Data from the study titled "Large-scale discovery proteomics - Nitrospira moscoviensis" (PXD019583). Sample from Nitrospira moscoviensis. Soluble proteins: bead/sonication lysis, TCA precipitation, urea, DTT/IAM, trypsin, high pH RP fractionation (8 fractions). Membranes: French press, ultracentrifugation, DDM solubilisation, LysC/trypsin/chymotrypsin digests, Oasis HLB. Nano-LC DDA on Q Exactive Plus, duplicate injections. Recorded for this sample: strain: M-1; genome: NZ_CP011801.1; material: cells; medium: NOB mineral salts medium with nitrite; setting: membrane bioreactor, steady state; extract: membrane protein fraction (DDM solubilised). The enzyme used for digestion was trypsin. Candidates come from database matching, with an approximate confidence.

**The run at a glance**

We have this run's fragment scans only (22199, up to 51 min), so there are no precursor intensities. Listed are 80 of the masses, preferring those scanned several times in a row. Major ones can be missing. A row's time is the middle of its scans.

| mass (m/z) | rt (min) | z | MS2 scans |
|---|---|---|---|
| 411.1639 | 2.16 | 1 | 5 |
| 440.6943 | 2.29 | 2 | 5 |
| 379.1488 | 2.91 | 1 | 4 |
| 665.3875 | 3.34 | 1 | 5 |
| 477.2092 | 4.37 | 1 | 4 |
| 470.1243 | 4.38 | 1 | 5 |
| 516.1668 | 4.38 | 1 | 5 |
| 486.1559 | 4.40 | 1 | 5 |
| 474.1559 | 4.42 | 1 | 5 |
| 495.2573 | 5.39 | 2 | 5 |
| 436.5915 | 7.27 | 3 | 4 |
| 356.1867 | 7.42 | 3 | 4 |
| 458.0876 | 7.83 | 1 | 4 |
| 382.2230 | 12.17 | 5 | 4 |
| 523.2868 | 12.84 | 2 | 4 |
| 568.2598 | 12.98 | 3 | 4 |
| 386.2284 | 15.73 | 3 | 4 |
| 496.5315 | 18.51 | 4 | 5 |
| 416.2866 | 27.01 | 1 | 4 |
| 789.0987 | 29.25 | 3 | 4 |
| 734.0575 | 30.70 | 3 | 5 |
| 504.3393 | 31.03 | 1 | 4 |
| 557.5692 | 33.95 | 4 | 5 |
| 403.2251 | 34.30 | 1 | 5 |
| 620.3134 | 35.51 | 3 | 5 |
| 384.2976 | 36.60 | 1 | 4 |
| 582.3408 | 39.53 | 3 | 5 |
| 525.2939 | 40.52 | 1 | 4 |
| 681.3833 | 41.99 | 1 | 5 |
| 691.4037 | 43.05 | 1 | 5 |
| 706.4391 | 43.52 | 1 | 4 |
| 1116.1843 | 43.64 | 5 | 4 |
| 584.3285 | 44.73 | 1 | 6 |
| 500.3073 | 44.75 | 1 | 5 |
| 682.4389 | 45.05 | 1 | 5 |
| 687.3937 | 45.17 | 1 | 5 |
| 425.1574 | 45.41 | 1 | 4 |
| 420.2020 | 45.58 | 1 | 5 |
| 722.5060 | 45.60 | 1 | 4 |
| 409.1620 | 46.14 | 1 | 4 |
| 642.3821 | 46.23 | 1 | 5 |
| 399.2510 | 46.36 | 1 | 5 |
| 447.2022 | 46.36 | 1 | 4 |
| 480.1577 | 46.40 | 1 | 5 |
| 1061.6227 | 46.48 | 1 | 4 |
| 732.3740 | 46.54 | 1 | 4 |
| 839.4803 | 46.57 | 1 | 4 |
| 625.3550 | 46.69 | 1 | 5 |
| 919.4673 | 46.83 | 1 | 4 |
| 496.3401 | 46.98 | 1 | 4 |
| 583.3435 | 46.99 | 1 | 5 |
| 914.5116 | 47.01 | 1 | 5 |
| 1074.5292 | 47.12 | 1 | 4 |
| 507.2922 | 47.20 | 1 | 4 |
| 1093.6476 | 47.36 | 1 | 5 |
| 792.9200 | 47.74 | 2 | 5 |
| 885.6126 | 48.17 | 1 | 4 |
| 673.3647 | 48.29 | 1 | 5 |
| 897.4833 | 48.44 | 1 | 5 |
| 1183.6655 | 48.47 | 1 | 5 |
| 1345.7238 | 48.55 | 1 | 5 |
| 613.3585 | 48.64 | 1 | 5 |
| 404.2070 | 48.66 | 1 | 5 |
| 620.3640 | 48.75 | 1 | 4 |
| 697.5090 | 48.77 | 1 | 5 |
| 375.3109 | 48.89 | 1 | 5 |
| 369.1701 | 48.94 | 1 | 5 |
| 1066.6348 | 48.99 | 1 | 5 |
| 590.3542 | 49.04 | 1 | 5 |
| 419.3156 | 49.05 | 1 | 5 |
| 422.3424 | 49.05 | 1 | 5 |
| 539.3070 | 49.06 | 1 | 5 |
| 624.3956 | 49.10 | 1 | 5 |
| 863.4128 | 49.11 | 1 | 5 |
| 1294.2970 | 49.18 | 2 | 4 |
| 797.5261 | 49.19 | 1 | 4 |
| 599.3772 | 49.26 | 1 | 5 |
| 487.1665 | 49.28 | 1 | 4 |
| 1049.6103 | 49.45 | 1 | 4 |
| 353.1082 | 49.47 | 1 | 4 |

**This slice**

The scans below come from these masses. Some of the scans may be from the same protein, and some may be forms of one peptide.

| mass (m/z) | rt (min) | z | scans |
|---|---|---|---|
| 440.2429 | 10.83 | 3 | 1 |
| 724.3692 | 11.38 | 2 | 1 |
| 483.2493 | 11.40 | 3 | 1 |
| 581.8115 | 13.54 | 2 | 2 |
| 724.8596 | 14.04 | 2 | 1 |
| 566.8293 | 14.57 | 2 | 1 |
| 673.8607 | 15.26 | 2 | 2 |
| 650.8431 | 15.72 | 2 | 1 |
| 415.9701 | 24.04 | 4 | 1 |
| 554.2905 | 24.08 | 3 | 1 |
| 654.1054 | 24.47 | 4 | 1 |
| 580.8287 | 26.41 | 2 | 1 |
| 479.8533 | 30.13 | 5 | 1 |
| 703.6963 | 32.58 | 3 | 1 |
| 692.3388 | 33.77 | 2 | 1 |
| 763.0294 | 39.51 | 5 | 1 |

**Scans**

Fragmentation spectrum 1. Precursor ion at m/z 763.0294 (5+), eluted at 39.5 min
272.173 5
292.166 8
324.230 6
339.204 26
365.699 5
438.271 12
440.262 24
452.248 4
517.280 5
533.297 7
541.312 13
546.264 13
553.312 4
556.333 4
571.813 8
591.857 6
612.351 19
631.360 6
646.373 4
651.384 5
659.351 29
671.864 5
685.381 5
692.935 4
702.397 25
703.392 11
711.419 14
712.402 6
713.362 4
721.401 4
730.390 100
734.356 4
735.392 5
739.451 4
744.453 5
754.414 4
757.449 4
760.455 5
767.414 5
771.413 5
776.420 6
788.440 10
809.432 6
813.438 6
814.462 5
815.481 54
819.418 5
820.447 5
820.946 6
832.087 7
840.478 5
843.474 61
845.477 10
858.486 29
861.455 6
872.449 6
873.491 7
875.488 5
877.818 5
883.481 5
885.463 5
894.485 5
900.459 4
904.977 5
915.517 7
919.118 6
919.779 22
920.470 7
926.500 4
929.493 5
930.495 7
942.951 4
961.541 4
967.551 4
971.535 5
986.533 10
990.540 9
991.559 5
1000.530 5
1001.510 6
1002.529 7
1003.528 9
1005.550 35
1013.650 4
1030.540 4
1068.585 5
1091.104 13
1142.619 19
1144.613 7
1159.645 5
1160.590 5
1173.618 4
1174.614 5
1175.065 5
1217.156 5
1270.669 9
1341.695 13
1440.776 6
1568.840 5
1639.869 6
Marked peaks:
y2	272.173
y4	440.262
y5	541.312
y6	612.351
y7	711.419
y8	858.486
y9	1005.550
y10	1142.619
y10(2+)	571.813
y11	1270.669
y12	1341.695
y13	1440.776
y14	1568.840
y15	1639.869
y15(2+)	820.447
y17(2+)	929.493
y20(2+)	1091.104
y21(2+)	1159.645
b4	546.264
b5	659.351
b6	730.390
b6(2+)	365.699
b7	843.474
b9	1068.585
y8-H2O	840.478
y14-NH3(2+)	776.420
y16-NH3(2+)	885.463
b6-NH3	713.362
a5	631.360
a6	702.397
a7	815.481
PLL internal	324.230
IPQ internal	339.204
PQIV internal	438.271
PQIVVN internal	651.384
y15(2+) M+1	820.946
Likeliest peptide: RYPELAIPQIVVNHPLLAFAQVAQHFFVATPAPR - high
Source protein: UDP-3-O-acylglucosamine N-acyltransferase (lpxD, A0A0K2GBE5)

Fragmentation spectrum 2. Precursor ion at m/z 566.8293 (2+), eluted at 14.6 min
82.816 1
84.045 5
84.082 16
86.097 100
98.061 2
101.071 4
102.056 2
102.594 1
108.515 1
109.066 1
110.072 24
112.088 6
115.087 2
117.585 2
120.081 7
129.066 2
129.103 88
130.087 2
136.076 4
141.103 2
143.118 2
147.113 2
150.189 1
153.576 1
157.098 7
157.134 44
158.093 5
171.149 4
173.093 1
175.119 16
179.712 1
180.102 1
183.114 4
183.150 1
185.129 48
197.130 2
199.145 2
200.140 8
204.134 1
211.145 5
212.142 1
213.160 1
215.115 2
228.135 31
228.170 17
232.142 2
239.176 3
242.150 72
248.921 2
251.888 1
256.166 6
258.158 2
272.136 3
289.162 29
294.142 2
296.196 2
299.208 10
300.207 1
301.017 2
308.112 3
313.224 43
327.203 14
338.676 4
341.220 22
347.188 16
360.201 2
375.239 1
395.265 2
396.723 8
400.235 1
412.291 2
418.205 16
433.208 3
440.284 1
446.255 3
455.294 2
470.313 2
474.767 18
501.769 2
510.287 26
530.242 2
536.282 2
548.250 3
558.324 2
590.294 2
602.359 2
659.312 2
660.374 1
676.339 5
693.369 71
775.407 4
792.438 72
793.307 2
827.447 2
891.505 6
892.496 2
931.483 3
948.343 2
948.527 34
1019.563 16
Marked peaks:
y1	175.119
y2	232.142
y3	289.162
y4	418.205
y6	693.369
y6(2+)	347.188
y7	792.438
y7(2+)	396.723
y8	891.505
y8(2+)	446.255
y9	948.527
y9(2+)	474.767
y10	1019.563
y10(2+)	510.287
b2	185.129
b3	242.150
b4	341.220
b5	440.284
y1-NH3	158.093
y2-NH3	215.115
y3-NH3	272.136
y5-NH3	548.250
y6-NH3	676.339
y6-NH3(2+)	338.676
y7-NH3	775.407
y10-NH3(2+)	501.769
a2	157.134
a4	313.224
a5	412.291
AG-CO internal	101.071
AG internal	129.066
GV-CO internal	129.103
GV internal	157.098
VV-CO internal	171.149
VV internal	199.145
AGV internal	228.135
VK internal	228.170
GVV internal	256.166
AGVV internal	327.203
VKF internal	375.239
imm(E-H2O)	84.045
imm(K-NH3)	84.082
imm(L/I)	86.097
imm(E)	102.056
imm(R-NH3)	112.088
imm(F)	120.081
Likeliest peptide: IAGVVKFEGGR - high
Source protein: Large ribosomal subunit protein bL27 (rpmA, A0A0K2G8Y6)

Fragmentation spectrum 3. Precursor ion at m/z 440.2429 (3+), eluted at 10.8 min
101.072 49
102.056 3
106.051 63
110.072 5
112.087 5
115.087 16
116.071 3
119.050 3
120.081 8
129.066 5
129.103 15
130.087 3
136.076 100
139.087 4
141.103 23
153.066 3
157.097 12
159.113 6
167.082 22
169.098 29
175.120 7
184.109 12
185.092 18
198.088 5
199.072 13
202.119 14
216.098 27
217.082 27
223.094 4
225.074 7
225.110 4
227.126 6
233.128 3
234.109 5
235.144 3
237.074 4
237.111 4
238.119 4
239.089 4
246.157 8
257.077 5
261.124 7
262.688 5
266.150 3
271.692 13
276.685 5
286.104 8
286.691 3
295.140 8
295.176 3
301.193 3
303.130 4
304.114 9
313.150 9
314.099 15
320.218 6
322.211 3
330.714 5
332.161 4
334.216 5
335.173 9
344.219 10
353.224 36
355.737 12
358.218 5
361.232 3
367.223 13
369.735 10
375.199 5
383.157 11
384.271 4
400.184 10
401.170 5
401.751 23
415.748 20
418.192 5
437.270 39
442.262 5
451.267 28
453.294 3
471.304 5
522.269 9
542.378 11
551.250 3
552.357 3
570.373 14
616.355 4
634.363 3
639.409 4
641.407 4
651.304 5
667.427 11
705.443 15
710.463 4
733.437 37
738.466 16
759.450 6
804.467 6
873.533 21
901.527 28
Marked peaks:
y1	106.051
y2	234.109
y4	418.192
b3	384.271
b4	471.304
b5	570.373
b6	733.437
b6(2+)	367.223
b7(2+)	415.748
b8	901.527
b8(2+)	451.267
y2-H2O	216.098
y2-NH3	217.082
y3-H2O	303.130
y3-NH3	304.114
y4-H2O	400.184
y4-NH3	401.170
b4-H2O	453.294
b5-H2O	552.357
b5-H2O(2+)	276.685
b6-H2O(2+)	358.218
b8-H2O(2+)	442.262
a5	542.378
a6	705.443
a8	873.533
PAP internal	266.150
PSQ-H2O internal	295.140
PSQ internal	313.150
YPA internal	332.161
imm(Q)	101.072
imm(R-NH3)	112.087
imm(Y)	136.076
Likeliest peptide: RKVSVYPAPSQS - high
Source protein: Large ribosomal subunit protein bL27 (rpmA, A0A0K2G8Y6)

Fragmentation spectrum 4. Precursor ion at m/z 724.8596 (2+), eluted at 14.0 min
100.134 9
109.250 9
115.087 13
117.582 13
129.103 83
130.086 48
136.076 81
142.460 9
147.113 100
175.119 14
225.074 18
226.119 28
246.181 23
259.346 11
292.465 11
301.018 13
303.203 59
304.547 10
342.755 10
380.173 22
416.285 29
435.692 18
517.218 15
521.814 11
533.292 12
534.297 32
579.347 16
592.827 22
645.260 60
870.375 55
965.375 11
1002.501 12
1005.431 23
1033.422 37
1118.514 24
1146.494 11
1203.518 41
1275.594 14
Marked peaks:
y1	147.113
y2	246.181
y3	303.203
y4	416.285
y5	579.347
b6	645.260
b8	870.375
b8(2+)	435.692
b9	1033.422
b9(2+)	517.218
b11	1203.518
y1-H2O	129.103
y1-NH3	130.086
PQ internal	226.119
imm(Y)	136.076
Likeliest peptide: N(+0.98)GRDSNPQYLGVK - medium; alternatively NGRDSN(+0.98)PQYLGVK - very low
The site of the modification is ambiguous.
Source protein: Large ribosomal subunit protein bL27 (rpmA, A0A0K2G8Y6)

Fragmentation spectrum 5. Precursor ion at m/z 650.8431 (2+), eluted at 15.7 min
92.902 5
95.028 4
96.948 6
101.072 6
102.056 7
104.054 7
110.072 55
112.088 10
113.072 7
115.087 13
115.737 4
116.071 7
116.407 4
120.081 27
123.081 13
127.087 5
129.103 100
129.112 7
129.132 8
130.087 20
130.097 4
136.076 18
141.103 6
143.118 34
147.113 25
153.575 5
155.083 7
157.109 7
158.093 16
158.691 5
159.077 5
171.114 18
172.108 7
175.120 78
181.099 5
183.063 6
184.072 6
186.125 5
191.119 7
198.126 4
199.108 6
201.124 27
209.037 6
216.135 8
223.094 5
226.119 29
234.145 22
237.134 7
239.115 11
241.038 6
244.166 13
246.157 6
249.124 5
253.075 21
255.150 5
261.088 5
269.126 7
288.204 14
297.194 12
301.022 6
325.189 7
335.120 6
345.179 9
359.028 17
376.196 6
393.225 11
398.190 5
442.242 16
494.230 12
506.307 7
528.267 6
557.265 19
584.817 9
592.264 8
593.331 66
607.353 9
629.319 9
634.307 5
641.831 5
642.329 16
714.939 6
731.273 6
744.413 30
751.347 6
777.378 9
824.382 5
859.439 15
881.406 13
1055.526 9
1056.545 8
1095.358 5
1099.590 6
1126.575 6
Marked peaks:
y1	175.120
y2	246.157
y3	393.225
y4	506.307
y5	607.353
y6	744.413
y7	859.439
y10(2+)	593.331
b4	442.242
b5	557.265
b7(2+)	398.190
b9	1055.526
b9(2+)	528.267
b10	1126.575
y1-H2O	157.109
y1-NH3	158.093
y3-NH3	376.196
y10-NH3(2+)	584.817
b7-H2O	777.378
a2	201.124
precursor-H2O(2+)	641.831
precursor-NH3(2+)	642.329
imm(H)	110.072
imm(R-NH3)	112.088
imm(F)	120.081
imm(R)	129.112
Likeliest peptide: DLGRDHTLFAR - high
Source protein: Large ribosomal subunit protein bL27 (rpmA, A0A0K2G8Y6)

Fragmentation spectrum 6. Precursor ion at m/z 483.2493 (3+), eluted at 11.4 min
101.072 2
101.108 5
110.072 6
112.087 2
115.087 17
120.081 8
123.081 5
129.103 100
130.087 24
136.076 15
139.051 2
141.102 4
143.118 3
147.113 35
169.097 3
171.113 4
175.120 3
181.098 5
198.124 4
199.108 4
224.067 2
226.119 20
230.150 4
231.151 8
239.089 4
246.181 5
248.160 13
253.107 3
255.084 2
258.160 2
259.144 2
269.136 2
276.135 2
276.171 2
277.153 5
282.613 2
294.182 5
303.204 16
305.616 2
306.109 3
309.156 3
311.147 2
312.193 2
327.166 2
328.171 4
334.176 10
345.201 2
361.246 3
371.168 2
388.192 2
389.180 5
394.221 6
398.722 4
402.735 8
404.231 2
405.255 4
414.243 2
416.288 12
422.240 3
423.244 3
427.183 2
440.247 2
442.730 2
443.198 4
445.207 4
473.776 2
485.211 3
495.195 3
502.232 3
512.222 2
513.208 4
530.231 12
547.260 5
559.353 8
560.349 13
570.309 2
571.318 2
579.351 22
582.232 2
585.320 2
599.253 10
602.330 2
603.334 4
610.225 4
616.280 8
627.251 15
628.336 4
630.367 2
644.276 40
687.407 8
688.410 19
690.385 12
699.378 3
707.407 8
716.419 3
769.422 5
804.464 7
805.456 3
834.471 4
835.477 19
Marked peaks:
y1	147.113
y2	246.181
y3	303.204
y4	416.288
y5	579.351
y6	707.407
y7	804.464
y7(2+)	402.735
b3	328.171
b4	443.198
b5	530.231
b6	644.276
b7(2+)	371.168
y1-H2O	129.103
y1-NH3	130.087
y6-NH3	690.385
y7-NH3(2+)	394.221
b3-NH3	311.147
b5-H2O	512.222
b5-NH3	513.208
b6-NH3	627.251
a6	616.280
YLG internal	334.176
PQY internal	389.180
imm(Q)	101.072
imm(K)	101.108
imm(R-NH3)	112.087
imm(Y)	136.076
Likeliest peptide: NGRDSNPQYLGVK - high
Source protein: Large ribosomal subunit protein bL27 (rpmA, A0A0K2G8Y6)
Likely also present: KFGAPTITK [z=2] - y2 248.160, b2 276.171, y3 361.246, b4 404.231, b6 602.330, y7 687.407, y8 834.471

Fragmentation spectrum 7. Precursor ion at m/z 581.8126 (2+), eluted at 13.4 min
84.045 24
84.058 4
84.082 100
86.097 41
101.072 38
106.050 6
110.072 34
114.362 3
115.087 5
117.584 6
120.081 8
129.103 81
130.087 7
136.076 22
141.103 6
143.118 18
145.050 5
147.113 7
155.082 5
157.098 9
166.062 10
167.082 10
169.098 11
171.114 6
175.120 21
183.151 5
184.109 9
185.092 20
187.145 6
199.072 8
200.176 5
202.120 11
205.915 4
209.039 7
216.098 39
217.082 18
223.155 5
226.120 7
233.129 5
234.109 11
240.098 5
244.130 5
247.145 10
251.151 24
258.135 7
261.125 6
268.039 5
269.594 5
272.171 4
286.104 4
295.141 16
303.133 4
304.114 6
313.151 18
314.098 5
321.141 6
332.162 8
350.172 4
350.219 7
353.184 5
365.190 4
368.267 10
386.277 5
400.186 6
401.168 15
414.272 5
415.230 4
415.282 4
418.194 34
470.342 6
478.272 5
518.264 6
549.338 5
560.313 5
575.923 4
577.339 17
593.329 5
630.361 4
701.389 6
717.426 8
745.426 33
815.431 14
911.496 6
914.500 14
Against scan 3, the neutral mass is about 156.10 Da lighter. Shared peaks include scan 3's y1, y2 and y4. Shifted by that mass: that scan's b5 to 414.272 (b4 here), b6 to 577.339 (b5 here), b8 to 745.426 (b7 here).
Marked peaks:
y1	106.050
y2	234.109
y3	321.141
y4	418.194
b4	414.272
b5	577.339
b7	745.426
y2-H2O	216.098
y2-NH3	217.082
y3-H2O	303.133
y3-NH3	304.114
y4-H2O	400.186
y4-NH3	401.168
b5-NH3	560.313
b9-H2O	911.496
a2	200.176
a4	386.277
a5	549.338
a7	717.426
PSQ-H2O internal	295.141
PSQ internal	313.151
YPA internal	332.162
SVY internal	350.172
PAPS internal	353.184
imm(Q-NH3)	84.045
imm(K-NH3)	84.082
imm(Q)	101.072
imm(Y)	136.076
Likeliest peptide: KVSVYPAPSQS - high
Source protein: Large ribosomal subunit protein bL27 (rpmA, A0A0K2G8Y6)

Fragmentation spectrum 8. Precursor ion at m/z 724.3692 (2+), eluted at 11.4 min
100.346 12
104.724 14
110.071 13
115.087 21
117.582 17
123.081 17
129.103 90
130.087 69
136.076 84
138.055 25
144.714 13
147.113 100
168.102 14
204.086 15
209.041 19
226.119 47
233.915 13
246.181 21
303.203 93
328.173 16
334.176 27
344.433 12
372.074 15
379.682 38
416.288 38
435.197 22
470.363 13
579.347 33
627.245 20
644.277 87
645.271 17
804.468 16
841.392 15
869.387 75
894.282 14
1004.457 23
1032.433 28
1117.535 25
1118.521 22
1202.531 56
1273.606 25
The same neutral mass as scan 6, in a different charge state and at about the same time. Shared peaks include that scan's b3, b6, y1, y2, y3, y4, y5 and y7.
Marked peaks:
y1	147.113
y2	246.181
y3	303.203
y4	416.288
y5	579.347
y7	804.468
b3	328.173
b6	644.277
b8	869.387
b8(2+)	435.197
y1-H2O	129.103
y1-NH3	130.087
b6-NH3	627.245
a8	841.392
PQ internal	226.119
YLG internal	334.176
imm(Y)	136.076
Likeliest peptide: NGRDSNPQYLGVK - high
Source protein: Large ribosomal subunit protein bL27 (rpmA, A0A0K2G8Y6)

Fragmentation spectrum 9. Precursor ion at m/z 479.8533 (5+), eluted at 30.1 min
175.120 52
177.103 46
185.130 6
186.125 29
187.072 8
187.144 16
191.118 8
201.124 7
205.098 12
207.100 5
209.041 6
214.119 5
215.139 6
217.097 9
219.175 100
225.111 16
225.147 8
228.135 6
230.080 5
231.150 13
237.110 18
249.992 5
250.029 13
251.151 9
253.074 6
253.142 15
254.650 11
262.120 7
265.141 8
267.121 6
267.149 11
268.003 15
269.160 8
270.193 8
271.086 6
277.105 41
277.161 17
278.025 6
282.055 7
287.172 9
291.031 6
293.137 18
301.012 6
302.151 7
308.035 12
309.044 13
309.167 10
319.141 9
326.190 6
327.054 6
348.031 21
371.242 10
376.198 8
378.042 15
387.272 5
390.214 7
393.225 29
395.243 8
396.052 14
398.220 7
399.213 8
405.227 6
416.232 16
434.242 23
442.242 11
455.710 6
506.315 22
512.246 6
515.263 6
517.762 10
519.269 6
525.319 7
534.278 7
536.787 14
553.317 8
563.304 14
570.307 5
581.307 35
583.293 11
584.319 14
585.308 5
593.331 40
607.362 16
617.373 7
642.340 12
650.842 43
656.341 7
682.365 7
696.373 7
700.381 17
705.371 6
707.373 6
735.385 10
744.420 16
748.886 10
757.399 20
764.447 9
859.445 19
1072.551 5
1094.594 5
Compared with scan 5, the neutral mass is about 1094.56 Da heavier. Recurring here: that scan's y1, y3, y4, y5, y6, y7 and y10(2+).
Marked peaks:
y1	175.120
y3	393.225
y4	506.315
y5	607.362
y6	744.420
y7	859.445
y9(2+)	536.787
y10(2+)	593.331
y11(2+)	650.842
y12(2+)	700.381
y13(2+)	757.399
b3	287.172
b4	434.242
b5	581.307
b7	735.385
y3-NH3	376.198
y10-H2O(2+)	584.319
y13-NH3(2+)	748.886
b3-H2O	269.160
b4-H2O	416.232
b5-H2O	563.304
a5	553.317
FPG internal	302.151
GFN internal	319.141
DLGR internal	442.242
PGFNV internal	515.263
Likeliest peptide: GTKFFPGFNVDLGRDHTLFAR - high
Source protein: Large ribosomal subunit protein bL27 (rpmA, A0A0K2G8Y6)

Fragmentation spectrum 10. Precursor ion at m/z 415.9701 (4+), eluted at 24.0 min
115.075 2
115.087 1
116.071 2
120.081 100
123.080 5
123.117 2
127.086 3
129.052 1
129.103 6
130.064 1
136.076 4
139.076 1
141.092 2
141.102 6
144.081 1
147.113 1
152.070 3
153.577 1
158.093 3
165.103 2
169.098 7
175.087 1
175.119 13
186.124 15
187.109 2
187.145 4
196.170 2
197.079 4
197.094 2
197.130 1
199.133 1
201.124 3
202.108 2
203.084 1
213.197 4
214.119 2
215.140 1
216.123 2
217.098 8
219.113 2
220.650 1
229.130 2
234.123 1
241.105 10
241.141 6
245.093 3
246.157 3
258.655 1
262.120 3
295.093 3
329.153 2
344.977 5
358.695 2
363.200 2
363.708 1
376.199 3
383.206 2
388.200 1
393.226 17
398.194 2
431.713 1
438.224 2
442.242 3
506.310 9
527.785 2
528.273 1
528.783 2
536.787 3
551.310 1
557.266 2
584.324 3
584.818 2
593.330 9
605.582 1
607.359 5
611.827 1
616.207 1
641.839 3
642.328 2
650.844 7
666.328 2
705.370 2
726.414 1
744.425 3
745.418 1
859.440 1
Against scan 5, this peptide measures about 360.18 Da heavier. The peaks in common include scan 5's y1, y2, y3, y4, y5, y7 and y10(2+).
Marked peaks:
y1	175.119
y2	246.157
y3	393.226
y4	506.310
y5	607.359
y7	859.440
y9(2+)	536.787
y10(2+)	593.330
y11(2+)	650.844
b2	262.120
y1-NH3	158.093
y2-NH3	229.130
y3-NH3	376.199
y6-H2O	726.414
y6-H2O(2+)	363.708
y9-H2O(2+)	527.785
y9-NH3(2+)	528.273
y10-H2O(2+)	584.324
y10-NH3(2+)	584.818
y11-H2O(2+)	641.839
y11-NH3(2+)	642.328
b2-NH3	245.093
a2	234.123
NV-CO internal	186.124
TL-CO internal	187.145
TL-H2O internal	197.130
NV internal	214.119
TL internal	215.140
FA internal	219.113
DLGR internal	442.242
imm(F)	120.081
Likeliest peptide: FNVDLGRDHTLFAR - high
Source protein: Large ribosomal subunit protein bL27 (rpmA, A0A0K2G8Y6)

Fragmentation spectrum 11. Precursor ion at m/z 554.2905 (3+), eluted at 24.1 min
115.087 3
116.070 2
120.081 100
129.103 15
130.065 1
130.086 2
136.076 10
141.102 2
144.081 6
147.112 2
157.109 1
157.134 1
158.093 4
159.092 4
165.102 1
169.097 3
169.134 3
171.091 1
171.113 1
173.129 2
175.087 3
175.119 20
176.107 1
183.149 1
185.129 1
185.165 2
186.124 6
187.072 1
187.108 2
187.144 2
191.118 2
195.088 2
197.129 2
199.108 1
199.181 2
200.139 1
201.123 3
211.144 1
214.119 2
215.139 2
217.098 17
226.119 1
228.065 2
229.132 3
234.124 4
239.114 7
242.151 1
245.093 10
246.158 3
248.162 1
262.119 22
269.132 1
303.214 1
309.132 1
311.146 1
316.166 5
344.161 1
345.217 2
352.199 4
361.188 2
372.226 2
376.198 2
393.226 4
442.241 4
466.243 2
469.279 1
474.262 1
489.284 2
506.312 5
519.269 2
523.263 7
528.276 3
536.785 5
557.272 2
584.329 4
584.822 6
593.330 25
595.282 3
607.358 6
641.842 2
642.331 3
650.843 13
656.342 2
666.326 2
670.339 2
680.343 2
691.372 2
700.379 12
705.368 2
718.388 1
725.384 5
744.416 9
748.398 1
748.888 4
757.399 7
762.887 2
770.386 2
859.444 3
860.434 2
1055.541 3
The same neutral mass as scan 10, in a different charge state and at about the same time. The peaks in common include scan 10's y2, y3, y4, y5, y7, y9(2+), y10(2+) and y11(2+).
Marked peaks:
y1	175.119
y2	246.158
y3	393.226
y4	506.312
y5	607.358
y6	744.416
y7	859.444
y9(2+)	536.785
y10(2+)	593.330
y11(2+)	650.843
y12(2+)	700.379
y13(2+)	757.399
b2	262.119
b3	361.188
y1-H2O	157.109
y1-NH3	158.093
y2-NH3	229.132
y3-NH3	376.198
y4-NH3	489.284
y9-NH3	1055.541
y9-NH3(2+)	528.276
y10-H2O(2+)	584.329
y10-NH3(2+)	584.822
y11-H2O(2+)	641.842
y11-NH3(2+)	642.331
y12-H2O(2+)	691.372
y13-H2O(2+)	748.398
y13-NH3(2+)	748.888
b2-NH3	245.093
b3-NH3	344.161
a2	234.124
LG internal	171.113
NV-CO internal	186.124
TL-CO internal	187.144
TL-H2O internal	197.129
NV internal	214.119
TL internal	215.139
HT internal	239.114
HTL internal	352.199
DLGR internal	442.241
imm(F)	120.081
Likeliest peptide: FNVDLGRDHTLFAR - high
Source protein: Large ribosomal subunit protein bL27 (rpmA, A0A0K2G8Y6)

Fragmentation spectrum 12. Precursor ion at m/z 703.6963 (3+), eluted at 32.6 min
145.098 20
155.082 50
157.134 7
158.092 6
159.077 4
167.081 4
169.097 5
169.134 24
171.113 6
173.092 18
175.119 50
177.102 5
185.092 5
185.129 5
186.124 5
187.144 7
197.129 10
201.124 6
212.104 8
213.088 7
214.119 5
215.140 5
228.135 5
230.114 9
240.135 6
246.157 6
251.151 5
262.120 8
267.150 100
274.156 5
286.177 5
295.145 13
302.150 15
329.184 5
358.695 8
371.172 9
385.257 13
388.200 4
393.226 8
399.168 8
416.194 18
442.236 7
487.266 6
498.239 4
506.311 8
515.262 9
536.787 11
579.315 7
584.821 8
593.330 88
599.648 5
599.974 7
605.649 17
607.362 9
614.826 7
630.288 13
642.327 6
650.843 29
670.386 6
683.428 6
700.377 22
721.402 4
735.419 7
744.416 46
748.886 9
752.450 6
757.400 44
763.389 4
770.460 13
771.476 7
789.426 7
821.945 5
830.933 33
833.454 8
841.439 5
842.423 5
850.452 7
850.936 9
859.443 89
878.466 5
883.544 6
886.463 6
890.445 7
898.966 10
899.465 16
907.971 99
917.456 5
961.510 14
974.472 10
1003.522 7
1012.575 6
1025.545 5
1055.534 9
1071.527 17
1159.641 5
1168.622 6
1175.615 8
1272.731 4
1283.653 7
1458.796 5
Against scan 9, this peptide measures about 286.16 Da lighter. Recurring here: that scan's y5, y6, y7, y9(2+), y10(2+), y11(2+), y12(2+) and y13(2+). Moved by the same mass: scan 9's b5 to 295.145 (b2 here).
Marked peaks:
y1	175.119
y2	246.157
y3	393.226
y4	506.311
y5	607.362
y6	744.416
y7	859.443
y9(2+)	536.787
y10(2+)	593.330
y11(2+)	650.843
y12(2+)	700.377
y13(2+)	757.400
y14(2+)	830.933
y16(2+)	907.971
y16(3+)	605.649
b2	295.145
y1-NH3	158.092
y7-H2O	841.439
y7-NH3	842.423
y9-NH3	1055.534
y10-NH3	1168.622
y10-NH3(2+)	584.821
y11-NH3	1283.653
y11-NH3(2+)	642.327
y13-NH3(2+)	748.886
y15-NH3(2+)	850.936
y16-H2O(2+)	898.966
y16-NH3(2+)	899.465
a2	267.150
PG internal	155.082
LG internal	171.113
NV-CO internal	186.124
TL-CO internal	187.144
TL-H2O internal	197.129
NV internal	214.119
TL internal	215.140
FN internal	262.120
FPG internal	302.150
PGFN internal	416.194
PGFNV internal	515.262
PGFNVD internal	630.288
Likeliest peptide: FFPGFNVDLGRDHTLFAR - high
Source protein: Large ribosomal subunit protein bL27 (rpmA, A0A0K2G8Y6)

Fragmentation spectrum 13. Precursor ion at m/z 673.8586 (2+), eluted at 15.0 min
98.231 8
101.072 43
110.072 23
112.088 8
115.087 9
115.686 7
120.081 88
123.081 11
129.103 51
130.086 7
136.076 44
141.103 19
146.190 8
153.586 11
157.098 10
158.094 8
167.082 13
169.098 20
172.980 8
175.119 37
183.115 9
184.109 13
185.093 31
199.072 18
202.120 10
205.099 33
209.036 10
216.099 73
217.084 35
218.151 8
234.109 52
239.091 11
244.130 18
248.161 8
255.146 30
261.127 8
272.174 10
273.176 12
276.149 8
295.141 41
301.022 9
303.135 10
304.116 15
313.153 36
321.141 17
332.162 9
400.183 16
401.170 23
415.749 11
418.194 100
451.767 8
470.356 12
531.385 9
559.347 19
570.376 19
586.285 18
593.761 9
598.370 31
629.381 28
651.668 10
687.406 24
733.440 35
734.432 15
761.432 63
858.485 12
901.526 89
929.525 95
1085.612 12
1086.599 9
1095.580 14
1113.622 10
Compared with scan 3, the neutral mass is about 28.00 Da heavier. The peaks in common include scan 3's y2 and y4. Shifted by that mass: that scan's b5 to 598.370, b6 to 761.432, b8 to 929.525.
Marked peaks:
y2	234.109
y3	321.141
y4	418.194
y6	586.285
b5	598.370
b6	761.432
b7	858.485
b8	929.525
y2-H2O	216.099
y2-NH3	217.084
y3-H2O	303.135
y3-NH3	304.116
y4-H2O	400.183
y4-NH3	401.170
a5	570.376
a6	733.440
a8	901.526
PSQ-H2O internal	295.141
PSQ internal	313.153
YPA internal	332.162
imm(Q)	101.072
imm(R-NH3)	112.088
imm(Y)	136.076
Likeliest peptide: RK(+27.99)VSVYPAPSQS - medium; alternatively (+27.99)-RKVSVYPAPSQS - very low
The site of the modification is ambiguous.
Source protein: Large ribosomal subunit protein bL27 (rpmA, A0A0K2G8Y6), if the peptide is right

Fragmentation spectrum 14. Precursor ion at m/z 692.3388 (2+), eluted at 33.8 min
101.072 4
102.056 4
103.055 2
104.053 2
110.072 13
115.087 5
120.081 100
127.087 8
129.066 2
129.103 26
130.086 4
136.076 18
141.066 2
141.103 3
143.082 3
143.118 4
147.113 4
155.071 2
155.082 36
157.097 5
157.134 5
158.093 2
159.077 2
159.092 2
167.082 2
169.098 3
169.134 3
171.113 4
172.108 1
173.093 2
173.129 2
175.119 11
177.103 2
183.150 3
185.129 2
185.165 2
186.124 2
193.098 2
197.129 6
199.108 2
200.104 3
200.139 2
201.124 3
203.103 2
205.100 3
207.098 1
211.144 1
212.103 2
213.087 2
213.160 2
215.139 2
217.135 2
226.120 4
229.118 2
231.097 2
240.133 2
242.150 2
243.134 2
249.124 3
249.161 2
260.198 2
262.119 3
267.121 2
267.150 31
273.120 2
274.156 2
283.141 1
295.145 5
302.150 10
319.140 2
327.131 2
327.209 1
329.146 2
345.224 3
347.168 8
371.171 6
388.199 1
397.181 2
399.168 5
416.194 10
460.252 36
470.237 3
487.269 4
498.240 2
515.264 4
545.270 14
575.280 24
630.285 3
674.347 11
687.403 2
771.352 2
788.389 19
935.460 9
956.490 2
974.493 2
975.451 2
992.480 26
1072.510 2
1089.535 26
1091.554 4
Marked peaks:
y3	347.168
y4	460.252
y5	575.280
y6	674.347
y7	788.389
y8	935.460
y9	992.480
y10	1089.535
y10(2+)	545.270
b2	295.145
y2-NH3	273.120
y9-NH3	975.451
y10-NH3	1072.510
a2	267.150
PG-CO internal	127.087
LG-CO internal	143.118
PG internal	155.082
LG internal	171.113
DL-CO internal	201.124
DL internal	229.118
FN internal	262.119
FPG internal	302.150
GFN internal	319.140
NVD internal	329.146
PGFN internal	416.194
PGFNV internal	515.264
PGFNVD internal	630.285
imm(F)	120.081
Likeliest peptide: FFPGFNVDLGRD - high
Source protein: Large ribosomal subunit protein bL27 (rpmA, A0A0K2G8Y6)

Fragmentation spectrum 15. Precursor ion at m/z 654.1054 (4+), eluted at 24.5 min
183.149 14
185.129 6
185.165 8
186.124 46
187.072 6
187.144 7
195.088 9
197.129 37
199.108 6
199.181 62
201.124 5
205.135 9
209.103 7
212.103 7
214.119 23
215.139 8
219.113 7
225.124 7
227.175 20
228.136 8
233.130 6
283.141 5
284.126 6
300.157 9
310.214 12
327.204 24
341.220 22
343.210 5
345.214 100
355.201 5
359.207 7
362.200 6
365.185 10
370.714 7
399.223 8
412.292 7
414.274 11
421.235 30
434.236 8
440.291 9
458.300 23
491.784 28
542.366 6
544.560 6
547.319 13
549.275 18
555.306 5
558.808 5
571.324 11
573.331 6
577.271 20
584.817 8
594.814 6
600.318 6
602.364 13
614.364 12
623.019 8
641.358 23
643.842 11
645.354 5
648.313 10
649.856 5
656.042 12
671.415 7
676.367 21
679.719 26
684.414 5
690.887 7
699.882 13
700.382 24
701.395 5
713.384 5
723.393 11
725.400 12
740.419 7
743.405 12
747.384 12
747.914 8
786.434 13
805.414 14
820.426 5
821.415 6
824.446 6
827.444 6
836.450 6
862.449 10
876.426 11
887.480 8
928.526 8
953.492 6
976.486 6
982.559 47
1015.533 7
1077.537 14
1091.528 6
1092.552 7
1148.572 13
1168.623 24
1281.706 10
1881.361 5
Marked peaks:
y3	359.207
y7	740.419
y7(2+)	370.714
y8(2+)	421.235
y11(2+)	594.814
y13(2+)	699.882
y17(3+)	623.019
y18(3+)	656.042
y19(3+)	679.719
y20(3+)	725.400
b2	225.124
b6	577.271
b7	648.313
b8	747.384
b21(3+)	700.382
y5-NH3	555.306
y7-NH3	723.393
y7-NH3(2+)	362.200
y8-NH3	824.446
y9-NH3	953.492
y13-H2O(2+)	690.887
b4-H2O	365.185
a2	197.129
precursor-NH3(4+)	649.856
VLQ internal	341.220
Likeliest peptide: (-17.03)-QLGTGHAVLQARPIFAETPAGRPSR - fairly high
Source protein: Bifunctional protein GlmU (glmU, A0A0K2GFU2)
Likely also present: GFTDRMITLGKEGTLPAR [z=3] - y3 343.210, y6 614.364, y7 743.405, y9 928.526, b10 1092.552

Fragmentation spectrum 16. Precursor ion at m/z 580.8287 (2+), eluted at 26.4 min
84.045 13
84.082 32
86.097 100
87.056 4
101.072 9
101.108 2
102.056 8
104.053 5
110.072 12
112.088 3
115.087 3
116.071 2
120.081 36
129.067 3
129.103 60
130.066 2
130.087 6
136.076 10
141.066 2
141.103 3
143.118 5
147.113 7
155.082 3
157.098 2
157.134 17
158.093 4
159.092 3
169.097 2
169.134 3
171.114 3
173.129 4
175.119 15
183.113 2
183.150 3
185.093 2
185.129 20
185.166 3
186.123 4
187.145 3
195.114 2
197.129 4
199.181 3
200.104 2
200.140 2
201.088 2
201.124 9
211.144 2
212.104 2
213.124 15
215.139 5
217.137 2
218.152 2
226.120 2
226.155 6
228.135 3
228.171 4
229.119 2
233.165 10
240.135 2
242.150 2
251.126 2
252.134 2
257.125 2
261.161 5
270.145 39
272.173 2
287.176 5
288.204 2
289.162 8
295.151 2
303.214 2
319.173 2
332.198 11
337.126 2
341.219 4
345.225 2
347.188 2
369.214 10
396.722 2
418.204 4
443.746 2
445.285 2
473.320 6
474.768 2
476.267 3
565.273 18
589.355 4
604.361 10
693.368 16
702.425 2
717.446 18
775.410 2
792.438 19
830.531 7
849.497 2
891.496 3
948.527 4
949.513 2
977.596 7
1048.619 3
Compared with scan 2, this peptide measures about 28.00 Da heavier. Recurring here: that scan's y3, y4, y6, y6(2+), y7, y7(2+), y9 and y9(2+). Moved by the same mass: scan 2's b2 to 213.124, b3 to 270.145, b4 to 369.214.
Marked peaks:
y1	175.119
y3	289.162
y4	418.204
y5	565.273
y6	693.368
y6(2+)	347.188
y7	792.438
y7(2+)	396.722
y9	948.527
y9(2+)	474.768
b2	213.124
b3	270.145
b4	369.214
y1-NH3	158.093
y7-NH3	775.410
b2-H2O	195.114
b3-H2O	252.134
a2	185.129
a3	242.150
a4	341.219
AG-CO internal	101.072
AG internal	129.067
GV-CO internal	129.103
GV internal	157.098
AGV internal	228.135
VK internal	228.171
imm(E-H2O)	84.045
imm(K-NH3)	84.082
imm(L/I)	86.097
imm(K)	101.108
imm(E)	102.056
imm(R-NH3)	112.088
imm(F)	120.081
Likeliest peptide: (+27.99)-IAGVVKFEGGR - medium
Source protein: Large ribosomal subunit protein bL27 (rpmA, A0A0K2G8Y6), if the peptide is right

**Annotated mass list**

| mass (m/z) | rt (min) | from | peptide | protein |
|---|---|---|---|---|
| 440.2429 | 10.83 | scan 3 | RKVSVYPAPSQS | rpmA |
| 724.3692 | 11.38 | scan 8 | NGRDSNPQYLGVK | rpmA |
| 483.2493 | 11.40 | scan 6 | NGRDSNPQYLGVK | rpmA |
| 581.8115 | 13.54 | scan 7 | KVSVYPAPSQS | rpmA |
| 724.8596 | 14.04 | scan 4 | N(+0.98)GRDSNPQYLGVK (site uncertain) | rpmA |
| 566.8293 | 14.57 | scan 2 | IAGVVKFEGGR | rpmA |
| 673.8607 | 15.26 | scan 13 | RK(+27.99)VSVYPAPSQS (uncertain) | rpmA, if the peptide is right |
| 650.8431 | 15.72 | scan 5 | DLGRDHTLFAR | rpmA |
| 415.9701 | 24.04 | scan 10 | FNVDLGRDHTLFAR | rpmA |
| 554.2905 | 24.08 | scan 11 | FNVDLGRDHTLFAR | rpmA |
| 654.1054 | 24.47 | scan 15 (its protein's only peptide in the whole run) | (-17.03)-QLGTGHAVLQARPIFAETPAGRPSR | glmU (rests on one peptide) |
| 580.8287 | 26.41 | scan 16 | (+27.99)-IAGVVKFEGGR (uncertain) | rpmA, if the peptide is right |
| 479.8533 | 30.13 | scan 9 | GTKFFPGFNVDLGRDHTLFAR | rpmA |
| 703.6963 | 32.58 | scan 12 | FFPGFNVDLGRDHTLFAR | rpmA |
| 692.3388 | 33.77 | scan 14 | FFPGFNVDLGRD | rpmA |
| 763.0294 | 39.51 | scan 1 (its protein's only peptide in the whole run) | RYPELAIPQIVVNHPLLAFAQVAQHFFVATPAPR | lpxD (rests on one peptide) |

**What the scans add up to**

- Scans 2, 3, 4, 5, 6, 7, 8, 9, 10, 11, 12 and 14: 9 peptides of Large ribosomal subunit protein bL27 (rpmA, A0A0K2G8Y6). These scans cover residues 12-24, 42-73 and 76-87 of its 87 residues. Scans 13 and 16 may belong here too.